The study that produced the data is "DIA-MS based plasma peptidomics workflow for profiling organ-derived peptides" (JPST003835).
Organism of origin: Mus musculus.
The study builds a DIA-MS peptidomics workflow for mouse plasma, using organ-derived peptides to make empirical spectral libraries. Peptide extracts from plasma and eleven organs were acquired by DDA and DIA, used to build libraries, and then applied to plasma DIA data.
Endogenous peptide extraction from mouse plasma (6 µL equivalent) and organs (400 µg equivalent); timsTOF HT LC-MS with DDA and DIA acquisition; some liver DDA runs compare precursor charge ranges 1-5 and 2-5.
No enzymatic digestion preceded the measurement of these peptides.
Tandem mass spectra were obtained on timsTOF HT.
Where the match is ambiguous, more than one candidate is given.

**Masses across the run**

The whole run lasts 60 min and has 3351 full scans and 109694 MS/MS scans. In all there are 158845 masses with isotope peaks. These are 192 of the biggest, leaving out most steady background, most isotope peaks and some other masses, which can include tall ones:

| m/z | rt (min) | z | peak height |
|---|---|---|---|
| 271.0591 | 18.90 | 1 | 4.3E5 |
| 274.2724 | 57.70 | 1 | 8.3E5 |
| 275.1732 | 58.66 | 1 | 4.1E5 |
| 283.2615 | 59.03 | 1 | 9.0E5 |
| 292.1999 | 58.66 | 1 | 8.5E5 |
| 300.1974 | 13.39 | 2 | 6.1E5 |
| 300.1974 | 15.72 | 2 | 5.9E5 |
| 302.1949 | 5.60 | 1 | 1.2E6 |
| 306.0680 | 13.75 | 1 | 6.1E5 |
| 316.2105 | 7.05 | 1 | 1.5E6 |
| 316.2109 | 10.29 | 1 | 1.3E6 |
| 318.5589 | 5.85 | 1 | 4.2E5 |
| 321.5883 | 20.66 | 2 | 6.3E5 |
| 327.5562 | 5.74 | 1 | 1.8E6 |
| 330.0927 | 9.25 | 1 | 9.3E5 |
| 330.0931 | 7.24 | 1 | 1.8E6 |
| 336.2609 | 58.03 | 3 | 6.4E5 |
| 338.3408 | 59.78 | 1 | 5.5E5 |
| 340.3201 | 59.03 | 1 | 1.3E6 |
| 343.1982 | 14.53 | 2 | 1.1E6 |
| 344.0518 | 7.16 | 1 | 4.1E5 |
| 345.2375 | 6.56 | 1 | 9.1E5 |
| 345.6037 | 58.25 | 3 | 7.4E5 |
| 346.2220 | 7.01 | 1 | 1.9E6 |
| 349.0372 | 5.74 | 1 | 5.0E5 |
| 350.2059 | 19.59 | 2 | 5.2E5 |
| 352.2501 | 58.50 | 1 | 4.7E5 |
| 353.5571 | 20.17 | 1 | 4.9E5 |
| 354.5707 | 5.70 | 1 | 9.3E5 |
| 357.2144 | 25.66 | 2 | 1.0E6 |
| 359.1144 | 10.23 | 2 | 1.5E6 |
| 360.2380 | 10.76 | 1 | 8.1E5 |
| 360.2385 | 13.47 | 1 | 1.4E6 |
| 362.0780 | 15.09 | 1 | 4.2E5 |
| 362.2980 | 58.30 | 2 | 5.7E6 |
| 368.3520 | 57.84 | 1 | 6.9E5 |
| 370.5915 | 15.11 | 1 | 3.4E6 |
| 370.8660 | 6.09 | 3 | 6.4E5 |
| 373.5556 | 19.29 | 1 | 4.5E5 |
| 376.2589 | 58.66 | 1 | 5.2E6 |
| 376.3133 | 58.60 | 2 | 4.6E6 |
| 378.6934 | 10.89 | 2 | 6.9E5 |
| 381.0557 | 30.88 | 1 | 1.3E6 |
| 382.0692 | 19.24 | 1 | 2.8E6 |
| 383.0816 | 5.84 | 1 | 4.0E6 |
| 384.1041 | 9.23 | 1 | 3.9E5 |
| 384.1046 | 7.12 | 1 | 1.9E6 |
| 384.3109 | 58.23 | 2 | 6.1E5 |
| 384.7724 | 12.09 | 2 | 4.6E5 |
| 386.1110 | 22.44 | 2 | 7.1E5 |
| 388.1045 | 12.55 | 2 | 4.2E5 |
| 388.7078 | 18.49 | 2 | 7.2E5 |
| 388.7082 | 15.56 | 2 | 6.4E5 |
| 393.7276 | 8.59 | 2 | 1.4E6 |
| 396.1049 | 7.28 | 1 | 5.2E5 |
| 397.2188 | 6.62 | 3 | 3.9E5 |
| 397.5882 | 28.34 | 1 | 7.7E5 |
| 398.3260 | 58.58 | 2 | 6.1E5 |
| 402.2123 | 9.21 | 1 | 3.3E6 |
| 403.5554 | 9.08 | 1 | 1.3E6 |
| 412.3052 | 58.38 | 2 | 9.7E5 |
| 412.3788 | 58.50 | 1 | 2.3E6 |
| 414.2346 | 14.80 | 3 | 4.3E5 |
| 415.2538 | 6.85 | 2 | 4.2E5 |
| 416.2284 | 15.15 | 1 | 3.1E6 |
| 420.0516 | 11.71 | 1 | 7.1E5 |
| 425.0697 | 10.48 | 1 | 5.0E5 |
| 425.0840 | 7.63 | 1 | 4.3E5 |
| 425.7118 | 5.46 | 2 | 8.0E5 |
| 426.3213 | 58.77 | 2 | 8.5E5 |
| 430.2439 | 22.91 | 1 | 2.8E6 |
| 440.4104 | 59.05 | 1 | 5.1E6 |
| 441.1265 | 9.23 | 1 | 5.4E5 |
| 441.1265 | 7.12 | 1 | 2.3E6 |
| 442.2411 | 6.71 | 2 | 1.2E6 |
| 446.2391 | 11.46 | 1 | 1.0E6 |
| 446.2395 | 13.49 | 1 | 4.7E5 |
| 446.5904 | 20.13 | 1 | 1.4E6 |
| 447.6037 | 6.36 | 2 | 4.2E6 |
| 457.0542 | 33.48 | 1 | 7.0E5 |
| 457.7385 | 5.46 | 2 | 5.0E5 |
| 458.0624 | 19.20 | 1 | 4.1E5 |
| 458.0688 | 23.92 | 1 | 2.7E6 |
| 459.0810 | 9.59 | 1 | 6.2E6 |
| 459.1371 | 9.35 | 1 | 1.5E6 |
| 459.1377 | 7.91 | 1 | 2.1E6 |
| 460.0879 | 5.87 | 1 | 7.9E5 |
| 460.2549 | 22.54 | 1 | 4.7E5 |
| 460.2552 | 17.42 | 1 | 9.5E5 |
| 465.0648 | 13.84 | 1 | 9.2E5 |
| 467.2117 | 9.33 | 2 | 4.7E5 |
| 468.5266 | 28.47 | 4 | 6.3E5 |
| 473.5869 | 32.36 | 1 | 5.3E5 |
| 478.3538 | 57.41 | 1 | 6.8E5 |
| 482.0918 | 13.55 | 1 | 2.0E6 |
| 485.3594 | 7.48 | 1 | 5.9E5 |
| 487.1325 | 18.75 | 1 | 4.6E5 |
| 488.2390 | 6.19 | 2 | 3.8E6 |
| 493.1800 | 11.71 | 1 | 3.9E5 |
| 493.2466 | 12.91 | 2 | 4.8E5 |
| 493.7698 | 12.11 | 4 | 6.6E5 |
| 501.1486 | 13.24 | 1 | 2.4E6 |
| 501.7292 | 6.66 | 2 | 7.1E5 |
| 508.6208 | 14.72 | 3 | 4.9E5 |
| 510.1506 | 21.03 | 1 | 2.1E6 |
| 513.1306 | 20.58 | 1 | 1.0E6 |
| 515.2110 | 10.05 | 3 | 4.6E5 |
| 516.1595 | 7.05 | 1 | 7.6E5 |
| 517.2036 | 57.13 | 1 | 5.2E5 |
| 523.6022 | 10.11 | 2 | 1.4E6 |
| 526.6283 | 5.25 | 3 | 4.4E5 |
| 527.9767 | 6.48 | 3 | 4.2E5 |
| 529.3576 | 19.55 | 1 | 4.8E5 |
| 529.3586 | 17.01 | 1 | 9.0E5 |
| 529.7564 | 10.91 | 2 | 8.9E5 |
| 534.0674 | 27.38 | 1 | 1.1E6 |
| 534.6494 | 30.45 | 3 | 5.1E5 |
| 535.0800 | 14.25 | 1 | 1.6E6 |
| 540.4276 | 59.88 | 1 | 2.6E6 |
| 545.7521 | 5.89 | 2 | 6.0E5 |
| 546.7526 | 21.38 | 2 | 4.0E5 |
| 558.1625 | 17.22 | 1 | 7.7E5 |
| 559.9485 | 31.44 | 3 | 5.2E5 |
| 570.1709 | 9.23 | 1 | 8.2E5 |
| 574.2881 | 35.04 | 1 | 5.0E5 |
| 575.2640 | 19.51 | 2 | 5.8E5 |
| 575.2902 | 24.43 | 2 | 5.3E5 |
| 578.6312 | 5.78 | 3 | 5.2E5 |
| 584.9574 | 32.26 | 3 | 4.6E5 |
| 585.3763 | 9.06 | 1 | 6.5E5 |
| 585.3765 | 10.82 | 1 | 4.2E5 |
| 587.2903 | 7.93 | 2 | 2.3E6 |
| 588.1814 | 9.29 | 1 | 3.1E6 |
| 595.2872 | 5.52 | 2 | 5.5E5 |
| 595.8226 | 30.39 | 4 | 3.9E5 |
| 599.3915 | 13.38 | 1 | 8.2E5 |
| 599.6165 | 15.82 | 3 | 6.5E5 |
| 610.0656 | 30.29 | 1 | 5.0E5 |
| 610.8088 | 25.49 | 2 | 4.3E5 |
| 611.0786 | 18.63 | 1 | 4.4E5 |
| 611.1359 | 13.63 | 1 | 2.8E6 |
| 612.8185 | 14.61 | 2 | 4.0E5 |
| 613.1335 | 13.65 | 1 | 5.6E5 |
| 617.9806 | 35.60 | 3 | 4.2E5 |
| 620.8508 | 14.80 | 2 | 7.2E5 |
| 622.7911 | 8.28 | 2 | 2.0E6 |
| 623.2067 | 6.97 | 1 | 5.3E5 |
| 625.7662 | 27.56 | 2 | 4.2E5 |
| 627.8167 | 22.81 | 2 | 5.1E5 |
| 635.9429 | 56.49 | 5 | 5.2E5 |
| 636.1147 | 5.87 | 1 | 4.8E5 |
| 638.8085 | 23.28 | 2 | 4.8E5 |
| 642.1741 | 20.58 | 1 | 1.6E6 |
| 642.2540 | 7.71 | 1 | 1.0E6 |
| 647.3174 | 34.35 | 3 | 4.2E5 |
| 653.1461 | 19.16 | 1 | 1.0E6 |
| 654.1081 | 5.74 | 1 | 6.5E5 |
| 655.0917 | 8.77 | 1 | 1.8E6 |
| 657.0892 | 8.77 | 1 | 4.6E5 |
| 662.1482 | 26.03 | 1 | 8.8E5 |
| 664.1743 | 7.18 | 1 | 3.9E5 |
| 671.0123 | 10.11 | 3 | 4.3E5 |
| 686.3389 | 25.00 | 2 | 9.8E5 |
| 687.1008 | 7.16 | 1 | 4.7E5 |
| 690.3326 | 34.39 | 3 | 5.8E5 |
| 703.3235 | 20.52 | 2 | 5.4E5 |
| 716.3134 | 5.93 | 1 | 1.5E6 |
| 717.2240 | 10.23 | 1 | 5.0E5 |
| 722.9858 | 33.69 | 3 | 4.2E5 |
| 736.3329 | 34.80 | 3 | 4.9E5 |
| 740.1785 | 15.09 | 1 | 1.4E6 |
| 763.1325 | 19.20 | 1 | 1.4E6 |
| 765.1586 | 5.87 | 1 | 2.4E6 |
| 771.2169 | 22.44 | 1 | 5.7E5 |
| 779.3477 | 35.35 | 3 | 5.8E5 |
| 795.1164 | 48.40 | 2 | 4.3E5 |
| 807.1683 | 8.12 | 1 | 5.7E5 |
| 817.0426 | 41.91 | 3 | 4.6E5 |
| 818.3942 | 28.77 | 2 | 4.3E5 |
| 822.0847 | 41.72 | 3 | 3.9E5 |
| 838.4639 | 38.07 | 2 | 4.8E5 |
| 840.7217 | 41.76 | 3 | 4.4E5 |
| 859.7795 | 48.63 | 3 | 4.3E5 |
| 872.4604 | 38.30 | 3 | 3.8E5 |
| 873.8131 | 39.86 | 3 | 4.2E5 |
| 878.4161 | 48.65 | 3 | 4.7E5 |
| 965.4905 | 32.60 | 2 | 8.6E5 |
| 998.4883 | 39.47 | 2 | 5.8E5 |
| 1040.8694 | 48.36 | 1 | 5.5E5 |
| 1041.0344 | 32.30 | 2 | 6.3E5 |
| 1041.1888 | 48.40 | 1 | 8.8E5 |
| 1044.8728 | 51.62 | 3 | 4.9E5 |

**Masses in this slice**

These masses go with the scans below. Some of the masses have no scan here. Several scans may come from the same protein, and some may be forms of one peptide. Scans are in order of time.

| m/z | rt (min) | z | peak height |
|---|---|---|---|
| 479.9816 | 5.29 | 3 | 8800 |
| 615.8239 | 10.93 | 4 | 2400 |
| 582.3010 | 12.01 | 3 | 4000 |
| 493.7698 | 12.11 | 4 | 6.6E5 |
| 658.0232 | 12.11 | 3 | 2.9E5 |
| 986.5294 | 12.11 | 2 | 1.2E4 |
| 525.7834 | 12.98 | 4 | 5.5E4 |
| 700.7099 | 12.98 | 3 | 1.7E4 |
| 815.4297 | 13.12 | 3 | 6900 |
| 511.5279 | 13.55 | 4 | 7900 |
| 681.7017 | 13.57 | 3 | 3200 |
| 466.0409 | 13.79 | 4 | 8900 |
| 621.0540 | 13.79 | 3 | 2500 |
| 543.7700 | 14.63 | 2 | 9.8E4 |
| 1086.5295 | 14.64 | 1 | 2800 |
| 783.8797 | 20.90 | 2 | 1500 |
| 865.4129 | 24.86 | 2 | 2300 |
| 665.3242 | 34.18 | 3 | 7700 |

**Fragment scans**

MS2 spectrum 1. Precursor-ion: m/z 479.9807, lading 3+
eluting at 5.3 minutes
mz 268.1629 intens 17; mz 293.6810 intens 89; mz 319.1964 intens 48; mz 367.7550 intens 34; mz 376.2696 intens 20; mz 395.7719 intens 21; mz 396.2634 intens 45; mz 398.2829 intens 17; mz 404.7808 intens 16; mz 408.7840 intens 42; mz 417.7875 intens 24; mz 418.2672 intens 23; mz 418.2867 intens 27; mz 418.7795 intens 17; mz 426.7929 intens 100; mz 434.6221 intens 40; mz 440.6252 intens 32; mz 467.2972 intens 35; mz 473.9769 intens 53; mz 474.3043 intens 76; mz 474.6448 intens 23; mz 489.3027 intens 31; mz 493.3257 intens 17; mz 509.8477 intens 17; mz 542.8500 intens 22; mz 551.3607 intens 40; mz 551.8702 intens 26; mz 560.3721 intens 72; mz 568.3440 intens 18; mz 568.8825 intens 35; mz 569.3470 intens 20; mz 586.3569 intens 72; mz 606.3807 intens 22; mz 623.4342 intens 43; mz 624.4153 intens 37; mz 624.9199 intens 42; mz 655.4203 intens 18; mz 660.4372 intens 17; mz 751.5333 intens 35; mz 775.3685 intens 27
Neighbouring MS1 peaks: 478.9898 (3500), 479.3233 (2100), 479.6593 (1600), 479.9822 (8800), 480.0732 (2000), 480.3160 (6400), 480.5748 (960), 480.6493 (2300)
Possible identities: {"KLRPKKTPAVKAT": 0.99}
Protein: ATP synthase F(0) complex subunit k, mitochondrial (Atp5mk, Q78IK2)
Labelled peaks:
  426.7929 b7++
  293.6810 y6++
  474.3043 prec-NH3+++
  560.3721 b10++
  586.3569 y6
  473.9769 prec-H2O+++
  319.1964 y3
  396.2634 int. PAVK
  623.4342 b5
  624.9199 b11++ isotope
  551.3607 b10-H2O++
  624.4153 b11++
  467.2972 int. PAVKA
  751.5333 b6
  367.7550 b6-NH3++
  489.3027 y5
  417.7875 b7-H2O++
  418.2672 y4
  376.2696 b6++
  655.4203 y12++
  568.3440 y6-H2O
  398.2829 b3

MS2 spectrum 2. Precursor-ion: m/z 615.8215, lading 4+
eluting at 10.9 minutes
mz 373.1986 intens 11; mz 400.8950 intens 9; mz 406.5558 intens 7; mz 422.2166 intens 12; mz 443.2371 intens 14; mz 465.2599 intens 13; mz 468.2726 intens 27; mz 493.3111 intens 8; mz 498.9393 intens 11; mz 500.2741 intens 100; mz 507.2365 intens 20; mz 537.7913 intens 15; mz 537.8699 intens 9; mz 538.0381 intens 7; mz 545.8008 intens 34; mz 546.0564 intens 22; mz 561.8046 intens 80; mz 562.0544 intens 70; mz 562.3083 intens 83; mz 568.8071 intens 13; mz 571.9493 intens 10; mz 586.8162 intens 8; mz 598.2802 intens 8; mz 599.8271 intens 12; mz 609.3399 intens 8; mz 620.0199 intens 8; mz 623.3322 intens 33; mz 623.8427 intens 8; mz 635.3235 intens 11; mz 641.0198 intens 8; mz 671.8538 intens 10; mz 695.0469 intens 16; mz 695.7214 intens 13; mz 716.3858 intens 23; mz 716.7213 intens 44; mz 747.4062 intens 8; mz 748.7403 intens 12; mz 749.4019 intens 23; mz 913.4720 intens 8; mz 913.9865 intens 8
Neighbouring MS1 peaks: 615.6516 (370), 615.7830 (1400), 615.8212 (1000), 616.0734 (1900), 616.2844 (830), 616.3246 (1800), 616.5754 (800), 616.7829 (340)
Possible identities: {"(ac)-SSPPEGKLETKAGHPPAVKAGGM(ox)R": 0.90}
Protein: Death-associated protein 1 (Dap, Q91XC8)
Labelled peaks:
  500.2741 y10++
  562.3083 y22++++ 2nd isotope
  561.8046 y22++++
  562.0544 y22++++ isotope
  716.7213 y21+++ isotope
  468.2726 y10-CH4SO++
  716.3858 y21+++
  507.2365 y5
  443.2371 y9-NH3++
  568.8071 y11++
  422.2166 y13+++
  748.7403 y22+++
  599.8271 prec-CH4SO++++
  635.3235 y6
  641.0198 y19+++
  493.3111 int. PPAVK
  747.4062 y15++
  913.4720 b18++

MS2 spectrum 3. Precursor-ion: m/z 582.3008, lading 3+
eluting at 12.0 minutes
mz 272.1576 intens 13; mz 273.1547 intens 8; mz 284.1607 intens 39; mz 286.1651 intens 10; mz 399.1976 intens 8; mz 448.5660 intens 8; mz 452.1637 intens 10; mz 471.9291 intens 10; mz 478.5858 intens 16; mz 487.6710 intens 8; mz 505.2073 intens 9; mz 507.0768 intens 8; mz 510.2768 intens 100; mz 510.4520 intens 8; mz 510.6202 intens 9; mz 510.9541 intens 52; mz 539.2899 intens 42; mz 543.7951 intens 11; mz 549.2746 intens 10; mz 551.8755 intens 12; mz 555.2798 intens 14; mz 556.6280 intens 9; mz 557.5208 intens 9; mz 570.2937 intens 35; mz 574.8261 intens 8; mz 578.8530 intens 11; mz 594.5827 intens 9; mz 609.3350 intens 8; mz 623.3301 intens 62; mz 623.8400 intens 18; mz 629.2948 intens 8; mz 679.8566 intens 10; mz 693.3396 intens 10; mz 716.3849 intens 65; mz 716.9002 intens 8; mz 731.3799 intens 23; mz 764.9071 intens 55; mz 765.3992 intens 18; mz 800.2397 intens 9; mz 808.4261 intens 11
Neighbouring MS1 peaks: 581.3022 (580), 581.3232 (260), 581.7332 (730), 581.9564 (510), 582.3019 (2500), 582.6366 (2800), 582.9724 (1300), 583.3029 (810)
Possible identities: {"(ac)-SSPPEGKLETKAGHPPA": 0.90}
Protein: Death-associated protein 1 (Dap, Q91XC8)
Labelled peaks:
  510.2768 y15+++
  716.3849 y14++
  764.9071 y15++
  539.2899 y16+++
  284.1607 y3
  808.4261 y16++
  549.2746 y6
  574.8261 y11++

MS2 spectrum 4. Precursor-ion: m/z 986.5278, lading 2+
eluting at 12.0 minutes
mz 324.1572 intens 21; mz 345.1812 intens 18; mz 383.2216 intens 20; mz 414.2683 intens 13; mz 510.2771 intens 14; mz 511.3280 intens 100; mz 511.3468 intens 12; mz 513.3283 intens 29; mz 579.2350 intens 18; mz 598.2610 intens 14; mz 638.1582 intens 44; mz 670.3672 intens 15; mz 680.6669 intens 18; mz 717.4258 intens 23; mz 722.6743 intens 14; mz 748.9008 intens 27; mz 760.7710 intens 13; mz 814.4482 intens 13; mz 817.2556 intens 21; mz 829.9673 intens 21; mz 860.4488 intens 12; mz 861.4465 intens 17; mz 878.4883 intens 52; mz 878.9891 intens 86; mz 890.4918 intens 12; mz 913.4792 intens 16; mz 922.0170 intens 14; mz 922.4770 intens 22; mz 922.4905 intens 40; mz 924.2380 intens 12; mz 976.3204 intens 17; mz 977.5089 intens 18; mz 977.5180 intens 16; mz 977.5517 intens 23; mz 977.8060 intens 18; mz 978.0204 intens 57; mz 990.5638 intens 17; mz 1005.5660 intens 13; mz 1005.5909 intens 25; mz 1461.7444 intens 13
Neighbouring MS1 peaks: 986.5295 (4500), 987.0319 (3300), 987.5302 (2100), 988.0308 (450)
Relative to scan 3, this peptide measures about 227.16 Da heavier. Shifted by that mass, divided by the ion's charge: that scan's y3 to 511.3280 (y5 here), y14++ to 829.9673 (y16++ here), y15++ to 878.4883 (y17++ here), y16++ to 922.0170 (y18++ here).
Possible identities: {"(ac)-SSPPEGKLETKAGHPPAVK": 0.90}
Protein: Death-associated protein 1 (Dap, Q91XC8)
Labelled peaks:
  511.3280 y5
  878.9891 y17++ isotope
  978.0204 prec-NH3++
  878.4883 y17++
  1005.5909 y10
  829.9673 y16++
  324.1572 int. PPE
  579.2350 b6-H2O
  977.5180 prec-H2O++
  913.4792 b18++
  922.0170 y18++
  414.2683 y4
  1461.7444 b14

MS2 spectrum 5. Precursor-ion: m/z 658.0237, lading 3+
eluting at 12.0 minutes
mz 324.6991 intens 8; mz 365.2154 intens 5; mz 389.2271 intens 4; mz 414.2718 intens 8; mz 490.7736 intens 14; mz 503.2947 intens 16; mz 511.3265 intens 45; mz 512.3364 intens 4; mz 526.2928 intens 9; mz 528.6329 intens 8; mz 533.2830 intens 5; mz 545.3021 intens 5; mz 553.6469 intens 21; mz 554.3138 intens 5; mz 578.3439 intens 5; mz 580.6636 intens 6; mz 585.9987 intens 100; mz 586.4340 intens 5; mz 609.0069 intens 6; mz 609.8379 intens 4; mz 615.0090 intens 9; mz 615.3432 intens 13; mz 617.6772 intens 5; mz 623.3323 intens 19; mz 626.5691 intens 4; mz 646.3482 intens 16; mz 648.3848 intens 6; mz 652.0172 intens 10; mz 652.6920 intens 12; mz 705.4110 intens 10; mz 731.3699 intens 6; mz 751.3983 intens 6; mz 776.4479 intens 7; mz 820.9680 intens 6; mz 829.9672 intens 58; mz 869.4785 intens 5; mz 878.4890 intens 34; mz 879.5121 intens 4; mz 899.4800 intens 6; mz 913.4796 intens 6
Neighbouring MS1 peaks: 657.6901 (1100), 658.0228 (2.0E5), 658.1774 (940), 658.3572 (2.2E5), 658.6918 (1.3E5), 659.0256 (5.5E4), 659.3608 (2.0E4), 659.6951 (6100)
Same neutral mass as scan 4, at another charge and at about the same time. Shared peaks include scan 4's b18++, y4, y5, y16++ and y17++.
Possible identities: {"(ac)-SSPPEGKLETKAGHPPAVK": 0.99}
Protein: Death-associated protein 1 (Dap, Q91XC8)
Labelled peaks:
  585.9987 y17+++
  829.9672 y16++
  511.3265 y5
  878.4890 y17++
  553.6469 y16+++
  503.2947 y10++
  615.3432 y12-H2O++
  652.0172 prec-H2O+++
  705.4110 y7
  615.0090 y18+++
  414.2718 y4
  324.6991 y6++
  776.4479 y8
  820.9680 y16-H2O++
  913.4796 b18++
  731.3699 b14++
  648.3848 y6
  869.4785 y17-H2O++

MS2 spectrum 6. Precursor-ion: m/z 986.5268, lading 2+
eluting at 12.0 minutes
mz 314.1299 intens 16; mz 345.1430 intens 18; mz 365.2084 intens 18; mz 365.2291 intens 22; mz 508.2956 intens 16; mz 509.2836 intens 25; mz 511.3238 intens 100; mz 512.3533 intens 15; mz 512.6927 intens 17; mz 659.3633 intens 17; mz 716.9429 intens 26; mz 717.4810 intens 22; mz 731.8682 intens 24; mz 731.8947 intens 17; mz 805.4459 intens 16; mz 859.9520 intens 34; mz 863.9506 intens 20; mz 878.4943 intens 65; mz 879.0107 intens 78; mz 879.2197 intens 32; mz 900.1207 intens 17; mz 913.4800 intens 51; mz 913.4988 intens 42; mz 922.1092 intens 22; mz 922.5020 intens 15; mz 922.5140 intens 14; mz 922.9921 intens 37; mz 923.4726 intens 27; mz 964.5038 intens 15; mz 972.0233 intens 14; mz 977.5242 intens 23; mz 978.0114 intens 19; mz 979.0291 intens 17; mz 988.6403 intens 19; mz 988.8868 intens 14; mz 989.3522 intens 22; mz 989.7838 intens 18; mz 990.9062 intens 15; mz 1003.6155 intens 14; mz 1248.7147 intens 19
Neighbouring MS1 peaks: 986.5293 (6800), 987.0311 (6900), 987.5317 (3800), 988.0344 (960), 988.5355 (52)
Same precursor as scan 4 and at about the same time. Recurring here: scan 4's b18++, y5 and y17++.
Possible identities: {"(ac)-SSPPEGKLETKAGHPPAVK": 0.90}
Protein: Death-associated protein 1 (Dap, Q91XC8)
Labelled peaks:
  511.3238 y5
  878.4943 y17++
  913.4800 b18++
  913.4988 y18-NH3++
  977.5242 prec-H2O++
  863.9506 b17++
  978.0114 prec-NH3++
  314.1299 b3

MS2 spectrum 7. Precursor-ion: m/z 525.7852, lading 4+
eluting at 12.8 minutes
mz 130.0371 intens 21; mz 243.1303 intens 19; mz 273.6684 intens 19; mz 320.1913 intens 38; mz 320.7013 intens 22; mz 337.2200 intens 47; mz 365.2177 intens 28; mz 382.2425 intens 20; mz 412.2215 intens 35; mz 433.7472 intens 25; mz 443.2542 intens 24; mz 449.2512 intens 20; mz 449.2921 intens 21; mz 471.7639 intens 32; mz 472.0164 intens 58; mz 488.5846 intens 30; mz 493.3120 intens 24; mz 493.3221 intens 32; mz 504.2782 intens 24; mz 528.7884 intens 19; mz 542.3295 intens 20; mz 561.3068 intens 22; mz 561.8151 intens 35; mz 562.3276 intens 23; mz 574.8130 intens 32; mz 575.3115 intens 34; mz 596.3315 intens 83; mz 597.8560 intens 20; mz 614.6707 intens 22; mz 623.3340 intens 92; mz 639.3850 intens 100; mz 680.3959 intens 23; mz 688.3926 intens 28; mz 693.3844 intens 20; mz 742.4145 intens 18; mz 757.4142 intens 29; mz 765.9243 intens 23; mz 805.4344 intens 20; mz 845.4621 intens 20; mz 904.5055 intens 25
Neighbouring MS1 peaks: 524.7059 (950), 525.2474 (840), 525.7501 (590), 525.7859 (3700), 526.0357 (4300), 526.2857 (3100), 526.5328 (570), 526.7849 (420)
Compared with scan 5, the neutral mass is about 128.06 Da heavier. Moved by the same mass, divided by the ion's charge: scan 5's y4 to 542.3295 (y6 here), y5 to 639.3850 (y7 here), y8 to 904.5055 (y10 here), y16+++ to 596.3315 (y18+++ here).
Possible identities: {"(ac)-SSPPEGKLETKAGHPPAVKAG": 0.90}
Protein: Death-associated protein 1 (Dap, Q91XC8)
Labelled peaks:
  639.3850 y7
  623.3340 y13-NH3++
  596.3315 y18+++
  472.0164 y19++++ isotope
  320.1913 y7++
  412.2215 int. PEGK
  471.7639 y19++++
  688.3926 y14++
  365.2177 int. PPAV
  904.5055 y10
  493.3120 int. PPAVK
  845.4621 y17++
  542.3295 y6

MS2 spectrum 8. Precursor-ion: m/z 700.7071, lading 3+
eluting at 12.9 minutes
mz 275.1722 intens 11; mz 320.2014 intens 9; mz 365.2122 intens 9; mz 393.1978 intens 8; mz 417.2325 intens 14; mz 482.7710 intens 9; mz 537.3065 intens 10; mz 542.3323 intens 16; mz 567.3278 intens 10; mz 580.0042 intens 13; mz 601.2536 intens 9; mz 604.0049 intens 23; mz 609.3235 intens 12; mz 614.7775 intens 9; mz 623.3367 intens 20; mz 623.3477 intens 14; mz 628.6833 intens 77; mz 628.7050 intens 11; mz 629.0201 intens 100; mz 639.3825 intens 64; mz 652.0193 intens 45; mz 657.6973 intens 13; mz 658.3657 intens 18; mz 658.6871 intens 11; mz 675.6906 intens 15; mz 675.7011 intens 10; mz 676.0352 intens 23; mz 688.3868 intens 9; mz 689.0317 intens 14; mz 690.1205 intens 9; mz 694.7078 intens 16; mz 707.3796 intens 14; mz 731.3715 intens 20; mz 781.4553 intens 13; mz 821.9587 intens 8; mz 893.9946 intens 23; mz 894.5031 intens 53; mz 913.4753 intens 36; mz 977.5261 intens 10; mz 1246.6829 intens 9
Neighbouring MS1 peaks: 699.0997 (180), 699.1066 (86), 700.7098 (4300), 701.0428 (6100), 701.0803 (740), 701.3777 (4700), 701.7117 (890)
The same neutral mass as scan 7, at another charge and at about the same time. Shared peaks include that scan's y6, y7 and y14++.
Possible identities: {"(ac)-SSPPEGKLETKAGHPPAVKAG": 0.90}
Protein: Death-associated protein 1 (Dap, Q91XC8)
Labelled peaks:
  629.0201 y19+++ isotope
  628.6833 y19+++
  639.3825 y7
  913.4753 b18++
  893.9946 y18++
  623.3367 y13-NH3++
  731.3715 b14++
  694.7078 prec-H2O+++
  542.3323 y6
  417.2325 y9++
  657.6973 y20+++
  275.1722 y3
  977.5261 b19++
  567.3278 y12++
  688.3868 y14++

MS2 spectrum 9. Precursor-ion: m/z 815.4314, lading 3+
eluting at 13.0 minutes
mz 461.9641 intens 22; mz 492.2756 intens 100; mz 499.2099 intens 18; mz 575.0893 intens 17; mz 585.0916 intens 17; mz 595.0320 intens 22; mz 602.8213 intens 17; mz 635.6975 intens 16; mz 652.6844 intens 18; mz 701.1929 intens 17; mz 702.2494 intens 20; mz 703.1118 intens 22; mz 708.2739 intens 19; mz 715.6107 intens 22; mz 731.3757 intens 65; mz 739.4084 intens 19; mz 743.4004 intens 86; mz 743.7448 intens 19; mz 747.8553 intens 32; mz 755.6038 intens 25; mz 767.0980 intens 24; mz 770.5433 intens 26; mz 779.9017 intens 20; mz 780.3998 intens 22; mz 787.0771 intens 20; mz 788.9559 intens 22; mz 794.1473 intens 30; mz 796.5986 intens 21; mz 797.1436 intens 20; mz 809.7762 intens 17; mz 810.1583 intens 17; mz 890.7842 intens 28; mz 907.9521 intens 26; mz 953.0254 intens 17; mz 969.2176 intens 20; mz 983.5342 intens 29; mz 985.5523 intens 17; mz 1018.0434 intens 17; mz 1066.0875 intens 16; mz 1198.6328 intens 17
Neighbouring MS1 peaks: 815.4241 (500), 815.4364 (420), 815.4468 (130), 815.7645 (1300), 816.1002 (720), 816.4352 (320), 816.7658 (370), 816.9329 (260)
Relative to scan 2, the neutral mass is about 15.98 Da lighter. Shifted by that mass, divided by the ion's charge: that scan's y10++ to 492.2756, y15++ to 739.4084, y22+++ to 743.4004.
Possible identities: {"(ac)-SSPPEGKLETKAGHPPAVKAGGMR": 0.60}
Protein: Death-associated protein 1 (Dap, Q91XC8), if the peptide is right
Labelled peaks:
  492.2756 y10++
  743.4004 y22+++
  731.3757 b14++
  983.5342 y10
  780.3998 b15++ isotope
  779.9017 b15++
  739.4084 y15++
  953.0254 y19++
  1066.0875 y21++

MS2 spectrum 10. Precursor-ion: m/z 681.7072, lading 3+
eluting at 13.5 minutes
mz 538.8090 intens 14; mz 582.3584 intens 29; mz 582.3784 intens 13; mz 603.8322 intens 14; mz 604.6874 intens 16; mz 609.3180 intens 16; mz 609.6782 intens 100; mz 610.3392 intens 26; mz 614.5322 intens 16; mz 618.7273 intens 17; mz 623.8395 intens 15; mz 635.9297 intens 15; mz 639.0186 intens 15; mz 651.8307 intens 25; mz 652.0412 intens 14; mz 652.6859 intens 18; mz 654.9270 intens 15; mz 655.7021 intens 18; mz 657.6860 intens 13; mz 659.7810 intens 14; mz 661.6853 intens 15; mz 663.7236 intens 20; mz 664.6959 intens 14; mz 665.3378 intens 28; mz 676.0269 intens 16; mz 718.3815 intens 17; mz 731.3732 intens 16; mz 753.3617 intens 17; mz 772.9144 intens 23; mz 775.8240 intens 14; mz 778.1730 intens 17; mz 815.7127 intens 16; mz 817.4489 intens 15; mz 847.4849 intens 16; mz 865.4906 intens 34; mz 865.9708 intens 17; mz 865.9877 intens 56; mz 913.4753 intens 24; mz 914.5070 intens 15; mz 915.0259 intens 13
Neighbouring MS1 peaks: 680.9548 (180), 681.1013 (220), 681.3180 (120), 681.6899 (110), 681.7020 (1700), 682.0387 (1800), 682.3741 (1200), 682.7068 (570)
Relative to scan 8, this peptide measures about 57.00 Da lighter. Recurring here: that scan's b14++ and b18++. Shifted by that mass, divided by the ion's charge: scan 8's y18++ to 865.4906 (y17++ here), y19+++ to 609.6782 (y18+++ here).
Possible identities: {"(ac)-SSPPEGKLETKAGHPPAVKA": 0.90}
Protein: Death-associated protein 1 (Dap, Q91XC8)
Labelled peaks:
  609.6782 y18+++
  865.9877 y17++ isotope
  865.4906 y17++
  582.3584 y6
  913.4753 b18++
  731.3732 b14++
  676.0269 prec-NH3+++
  847.4849 y9
  538.8090 y11++

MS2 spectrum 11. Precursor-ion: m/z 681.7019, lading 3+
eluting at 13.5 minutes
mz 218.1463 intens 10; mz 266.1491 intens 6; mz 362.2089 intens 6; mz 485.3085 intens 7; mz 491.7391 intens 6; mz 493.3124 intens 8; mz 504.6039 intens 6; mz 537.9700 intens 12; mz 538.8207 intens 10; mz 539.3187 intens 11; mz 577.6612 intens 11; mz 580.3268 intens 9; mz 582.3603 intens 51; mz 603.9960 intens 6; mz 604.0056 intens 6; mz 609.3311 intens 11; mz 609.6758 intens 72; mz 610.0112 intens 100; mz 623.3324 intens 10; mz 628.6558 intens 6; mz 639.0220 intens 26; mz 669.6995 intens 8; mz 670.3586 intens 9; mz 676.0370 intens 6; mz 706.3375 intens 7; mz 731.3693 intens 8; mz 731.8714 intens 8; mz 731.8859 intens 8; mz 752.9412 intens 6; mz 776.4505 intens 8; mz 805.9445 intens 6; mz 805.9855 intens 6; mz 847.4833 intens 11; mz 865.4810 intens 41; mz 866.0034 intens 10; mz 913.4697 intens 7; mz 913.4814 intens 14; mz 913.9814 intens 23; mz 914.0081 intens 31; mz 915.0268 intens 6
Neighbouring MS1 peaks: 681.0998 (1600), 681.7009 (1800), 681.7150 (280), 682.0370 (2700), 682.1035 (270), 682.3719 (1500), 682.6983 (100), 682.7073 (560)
The same precursor as scan 10 and at about the same time. Recurring here: scan 10's b14++, b18++, y6, y9, y11++, y17++ and y18+++.
Possible identities: {"(ac)-SSPPEGKLETKAGHPPAVKA": 0.90}
Protein: Death-associated protein 1 (Dap, Q91XC8)
Labelled peaks:
  610.0112 y18+++ isotope
  609.6758 y18+++
  582.3603 y6
  865.4810 y17++
  914.0081 y18++
  913.9814 b18++ isotope
  913.4814 b18++
  539.3187 y11++ isotope
  847.4833 y9
  218.1463 y2
  538.8207 y11++
  731.8714 b14++ isotope
  493.3124 int. PPAVK
  731.3693 b14++
  776.4505 y8
  485.3085 y5
  676.0370 prec-NH3+++
  266.1491 int. PPA

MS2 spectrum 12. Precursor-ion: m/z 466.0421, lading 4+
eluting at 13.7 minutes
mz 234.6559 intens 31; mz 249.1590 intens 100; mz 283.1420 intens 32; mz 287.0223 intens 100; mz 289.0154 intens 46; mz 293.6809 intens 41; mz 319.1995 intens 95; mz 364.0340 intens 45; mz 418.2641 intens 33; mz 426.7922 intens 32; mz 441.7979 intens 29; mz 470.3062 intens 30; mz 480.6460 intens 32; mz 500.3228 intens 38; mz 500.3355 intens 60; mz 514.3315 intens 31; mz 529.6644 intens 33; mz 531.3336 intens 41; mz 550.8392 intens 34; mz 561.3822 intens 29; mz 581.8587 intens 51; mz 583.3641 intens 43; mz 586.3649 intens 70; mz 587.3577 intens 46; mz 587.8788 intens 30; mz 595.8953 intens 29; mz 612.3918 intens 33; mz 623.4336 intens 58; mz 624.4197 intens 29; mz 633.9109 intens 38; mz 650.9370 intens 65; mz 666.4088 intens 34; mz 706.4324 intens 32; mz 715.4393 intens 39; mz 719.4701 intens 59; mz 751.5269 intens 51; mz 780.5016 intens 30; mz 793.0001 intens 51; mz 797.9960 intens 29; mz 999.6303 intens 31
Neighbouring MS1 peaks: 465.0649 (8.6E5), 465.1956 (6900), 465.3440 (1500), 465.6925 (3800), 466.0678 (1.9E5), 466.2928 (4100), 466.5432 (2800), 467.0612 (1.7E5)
Relative to scan 1, the neutral mass is about 423.22 Da heavier. The peaks in common include scan 1's y3, y4, y6 and y6++. Moved by the same mass, divided by the ion's charge: that scan's b6++ to 587.8788 (b9++ here).
Possible identities: {"LYFKLRPKKTPAVKAT": 0.90}
Protein: ATP synthase F(0) complex subunit k, mitochondrial (Atp5mk, Q78IK2)
Labelled peaks:
  249.1590 a2
  319.1995 y3
  586.3649 y6
  719.4701 y13++
  793.0001 y14++
  583.3641 y15+++
  293.6809 y6++
  418.2641 y4
  587.8788 b9++

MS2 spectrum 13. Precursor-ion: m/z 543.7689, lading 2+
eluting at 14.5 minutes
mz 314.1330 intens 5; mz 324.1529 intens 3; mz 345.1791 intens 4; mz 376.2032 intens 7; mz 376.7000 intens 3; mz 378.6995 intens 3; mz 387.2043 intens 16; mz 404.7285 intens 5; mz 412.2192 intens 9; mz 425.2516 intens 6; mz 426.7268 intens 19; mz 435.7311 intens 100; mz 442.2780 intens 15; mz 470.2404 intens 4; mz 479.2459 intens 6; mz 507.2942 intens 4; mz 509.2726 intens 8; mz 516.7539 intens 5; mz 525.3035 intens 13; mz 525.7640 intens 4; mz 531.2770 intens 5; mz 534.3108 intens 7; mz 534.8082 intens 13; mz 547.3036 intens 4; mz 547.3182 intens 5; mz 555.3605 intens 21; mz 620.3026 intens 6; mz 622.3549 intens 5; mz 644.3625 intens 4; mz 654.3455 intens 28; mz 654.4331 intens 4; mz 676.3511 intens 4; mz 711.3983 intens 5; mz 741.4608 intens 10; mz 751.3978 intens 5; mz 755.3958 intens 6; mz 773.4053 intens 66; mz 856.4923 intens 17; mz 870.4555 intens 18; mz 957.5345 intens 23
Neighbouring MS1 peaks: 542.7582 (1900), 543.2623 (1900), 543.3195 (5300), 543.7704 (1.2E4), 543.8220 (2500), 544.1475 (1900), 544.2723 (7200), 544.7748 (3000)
Against scan 3, this peptide measures about 658.36 Da lighter. Shifted by that mass, divided by the ion's charge: scan 3's y14++ to 387.2043 (y7++ here), y15++ to 435.7311 (y8++ here), y16++ to 479.2459 (y9++ here).
Possible identities: {"(ac)-SSPPEGKLET": 0.98}
Protein: Death-associated protein 1 (Dap, Q91XC8)
Labelled peaks:
  435.7311 y8++
  773.4053 y7
  654.3455 int. PEGKLE
  426.7268 y8-H2O++
  870.4555 y8
  387.2043 y7++
  525.3035 int. PEGKL
  412.2192 int. PEGK
  509.2726 int. PPEGK
  755.3958 y7-H2O
  479.2459 y9++
  622.3549 int. PPEGKL
  314.1330 b3
  547.3036 y5
  676.3511 y6
  470.2404 y9-H2O++
  324.1529 int. PPE

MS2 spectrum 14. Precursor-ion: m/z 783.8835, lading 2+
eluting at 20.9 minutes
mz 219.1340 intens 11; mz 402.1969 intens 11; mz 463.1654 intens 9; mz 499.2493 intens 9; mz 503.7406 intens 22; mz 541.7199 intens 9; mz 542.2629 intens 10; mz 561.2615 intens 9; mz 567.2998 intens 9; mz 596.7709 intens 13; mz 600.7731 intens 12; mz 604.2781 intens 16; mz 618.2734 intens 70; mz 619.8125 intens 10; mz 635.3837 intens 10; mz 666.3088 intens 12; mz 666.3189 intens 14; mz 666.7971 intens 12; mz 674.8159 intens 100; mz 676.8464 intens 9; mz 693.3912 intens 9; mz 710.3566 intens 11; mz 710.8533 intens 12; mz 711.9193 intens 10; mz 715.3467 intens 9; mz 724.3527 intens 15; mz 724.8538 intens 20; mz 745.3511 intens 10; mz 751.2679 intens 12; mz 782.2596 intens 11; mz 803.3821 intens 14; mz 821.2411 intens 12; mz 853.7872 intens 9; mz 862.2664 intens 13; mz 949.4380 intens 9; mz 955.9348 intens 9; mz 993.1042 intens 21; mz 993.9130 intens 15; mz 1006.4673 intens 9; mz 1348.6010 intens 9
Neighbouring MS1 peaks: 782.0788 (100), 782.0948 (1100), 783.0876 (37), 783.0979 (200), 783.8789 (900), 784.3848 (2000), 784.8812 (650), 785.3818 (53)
Possible identities: {"RSVGGSGGGSFGDNLVT": 0.90}
Protein: Prelamin-A/C (Lmna, P48678)
Labelled peaks:
  674.8159 b15++
  618.2734 b14++
  503.7406 b12++
  724.8538 b16++ isotope
  724.3527 b16++
  666.3088 b15-NH3++
  219.1340 y2
  715.3467 b9
  949.4380 b11
  1348.6010 b15
  1006.4673 b12
  561.2615 b13++

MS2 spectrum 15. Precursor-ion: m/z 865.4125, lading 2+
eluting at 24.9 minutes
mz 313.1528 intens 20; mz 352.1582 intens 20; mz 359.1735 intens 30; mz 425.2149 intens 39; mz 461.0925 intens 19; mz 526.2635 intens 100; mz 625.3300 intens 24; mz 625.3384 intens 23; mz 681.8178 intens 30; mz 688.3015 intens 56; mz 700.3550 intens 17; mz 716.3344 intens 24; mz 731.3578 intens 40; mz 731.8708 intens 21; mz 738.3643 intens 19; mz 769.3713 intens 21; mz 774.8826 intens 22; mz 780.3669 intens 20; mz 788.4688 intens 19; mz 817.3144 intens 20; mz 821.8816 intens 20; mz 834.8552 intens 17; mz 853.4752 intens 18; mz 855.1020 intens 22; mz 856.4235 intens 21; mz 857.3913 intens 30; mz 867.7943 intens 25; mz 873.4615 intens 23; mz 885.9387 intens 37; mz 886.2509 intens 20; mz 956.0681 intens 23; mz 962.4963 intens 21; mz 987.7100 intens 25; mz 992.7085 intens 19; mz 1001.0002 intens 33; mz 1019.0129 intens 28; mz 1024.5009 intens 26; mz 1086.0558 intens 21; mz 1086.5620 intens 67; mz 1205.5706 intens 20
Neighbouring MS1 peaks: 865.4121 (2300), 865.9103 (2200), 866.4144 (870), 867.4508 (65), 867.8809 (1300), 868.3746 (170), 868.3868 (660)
Possible identities: {"VGGSGGGSFGDNLVTRSY": 0.90}
Protein: Prelamin-A/C (Lmna, P48678)
Labelled peaks:
  526.2635 y4
  688.3015 b9-H2O
  731.3578 b16++
  425.2149 y3
  1024.5009 y9
  625.3300 y5
  774.8826 b17++

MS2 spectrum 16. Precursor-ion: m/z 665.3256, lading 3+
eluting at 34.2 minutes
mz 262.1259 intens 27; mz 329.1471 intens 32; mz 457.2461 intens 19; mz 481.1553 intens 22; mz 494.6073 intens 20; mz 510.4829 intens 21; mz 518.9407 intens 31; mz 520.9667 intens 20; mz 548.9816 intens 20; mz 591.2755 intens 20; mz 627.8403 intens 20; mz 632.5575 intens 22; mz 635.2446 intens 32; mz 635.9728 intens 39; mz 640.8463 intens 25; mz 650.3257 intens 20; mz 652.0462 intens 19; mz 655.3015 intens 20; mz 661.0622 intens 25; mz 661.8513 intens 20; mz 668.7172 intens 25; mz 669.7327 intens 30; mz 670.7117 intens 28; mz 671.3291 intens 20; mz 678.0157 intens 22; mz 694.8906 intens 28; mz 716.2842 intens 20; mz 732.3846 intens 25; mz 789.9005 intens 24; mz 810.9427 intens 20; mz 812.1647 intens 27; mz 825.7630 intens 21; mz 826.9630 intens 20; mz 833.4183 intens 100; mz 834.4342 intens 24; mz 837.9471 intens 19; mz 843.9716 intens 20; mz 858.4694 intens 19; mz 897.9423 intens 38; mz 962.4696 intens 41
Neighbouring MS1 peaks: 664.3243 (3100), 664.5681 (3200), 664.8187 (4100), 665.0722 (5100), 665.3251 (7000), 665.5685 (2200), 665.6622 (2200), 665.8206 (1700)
Possible identities: {"AGAESDGQFQFTGIKKYF": 0.90}
Protein: ATP synthase F(0) complex subunit k, mitochondrial (Atp5mk, Q78IK2)
Labelled peaks:
  833.4183 b16++
  897.9423 y15++
  329.1471 b4
  732.3846 y12++
  789.9005 y13++
  716.2842 b8
  457.2461 y3

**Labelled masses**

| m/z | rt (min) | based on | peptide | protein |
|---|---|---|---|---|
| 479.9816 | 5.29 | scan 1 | KLRPKKTPAVKAT | Atp5mk |
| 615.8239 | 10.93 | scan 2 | (ac)-SSPPEGKLETKAGHPPAVKAGGM(ox)R | Dap |
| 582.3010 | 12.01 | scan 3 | (ac)-SSPPEGKLETKAGHPPA | Dap |
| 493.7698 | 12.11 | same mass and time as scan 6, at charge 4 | (ac)-SSPPEGKLETKAGHPPAVK | Dap |
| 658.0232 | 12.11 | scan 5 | (ac)-SSPPEGKLETKAGHPPAVK | Dap |
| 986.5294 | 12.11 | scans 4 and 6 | (ac)-SSPPEGKLETKAGHPPAVK | Dap |
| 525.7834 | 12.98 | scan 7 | (ac)-SSPPEGKLETKAGHPPAVKAG | Dap |
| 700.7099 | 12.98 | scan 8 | (ac)-SSPPEGKLETKAGHPPAVKAG | Dap |
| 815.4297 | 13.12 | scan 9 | (ac)-SSPPEGKLETKAGHPPAVKAGGMR (uncertain) | Dap, if the peptide is right |
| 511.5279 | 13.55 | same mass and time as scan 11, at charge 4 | (ac)-SSPPEGKLETKAGHPPAVKA | Dap |
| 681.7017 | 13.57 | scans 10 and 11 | (ac)-SSPPEGKLETKAGHPPAVKA | Dap |
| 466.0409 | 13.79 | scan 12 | LYFKLRPKKTPAVKAT | Atp5mk |
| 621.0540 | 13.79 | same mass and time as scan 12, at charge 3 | LYFKLRPKKTPAVKAT | Atp5mk |
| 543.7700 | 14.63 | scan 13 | (ac)-SSPPEGKLET | Dap |
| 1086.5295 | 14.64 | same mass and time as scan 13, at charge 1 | (ac)-SSPPEGKLET | Dap |
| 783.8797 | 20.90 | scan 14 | RSVGGSGGGSFGDNLVT | Lmna |
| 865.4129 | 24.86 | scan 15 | VGGSGGGSFGDNLVTRSY | Lmna |
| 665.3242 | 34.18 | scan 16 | AGAESDGQFQFTGIKKYF | Atp5mk |

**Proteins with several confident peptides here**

- Scans 1, 12 and 16: 3 peptides of ATP synthase F(0) complex subunit k, mitochondrial (Atp5mk, Q78IK2). These scans cover residues 2-19 and 43-58 of its 58 residues.
- Scans 2, 3, 4, 5, 6, 7, 8, 10, 11 and 13: 6 peptides of Death-associated protein 1 (Dap, Q91XC8). These scans cover residues 2-25 of its 102 residues. Scan 9 may belong here too.
- Scans 14 and 15: 2 peptides of Prelamin-A/C (Lmna, P48678). These scans cover residues 628-647 of its 665 residues.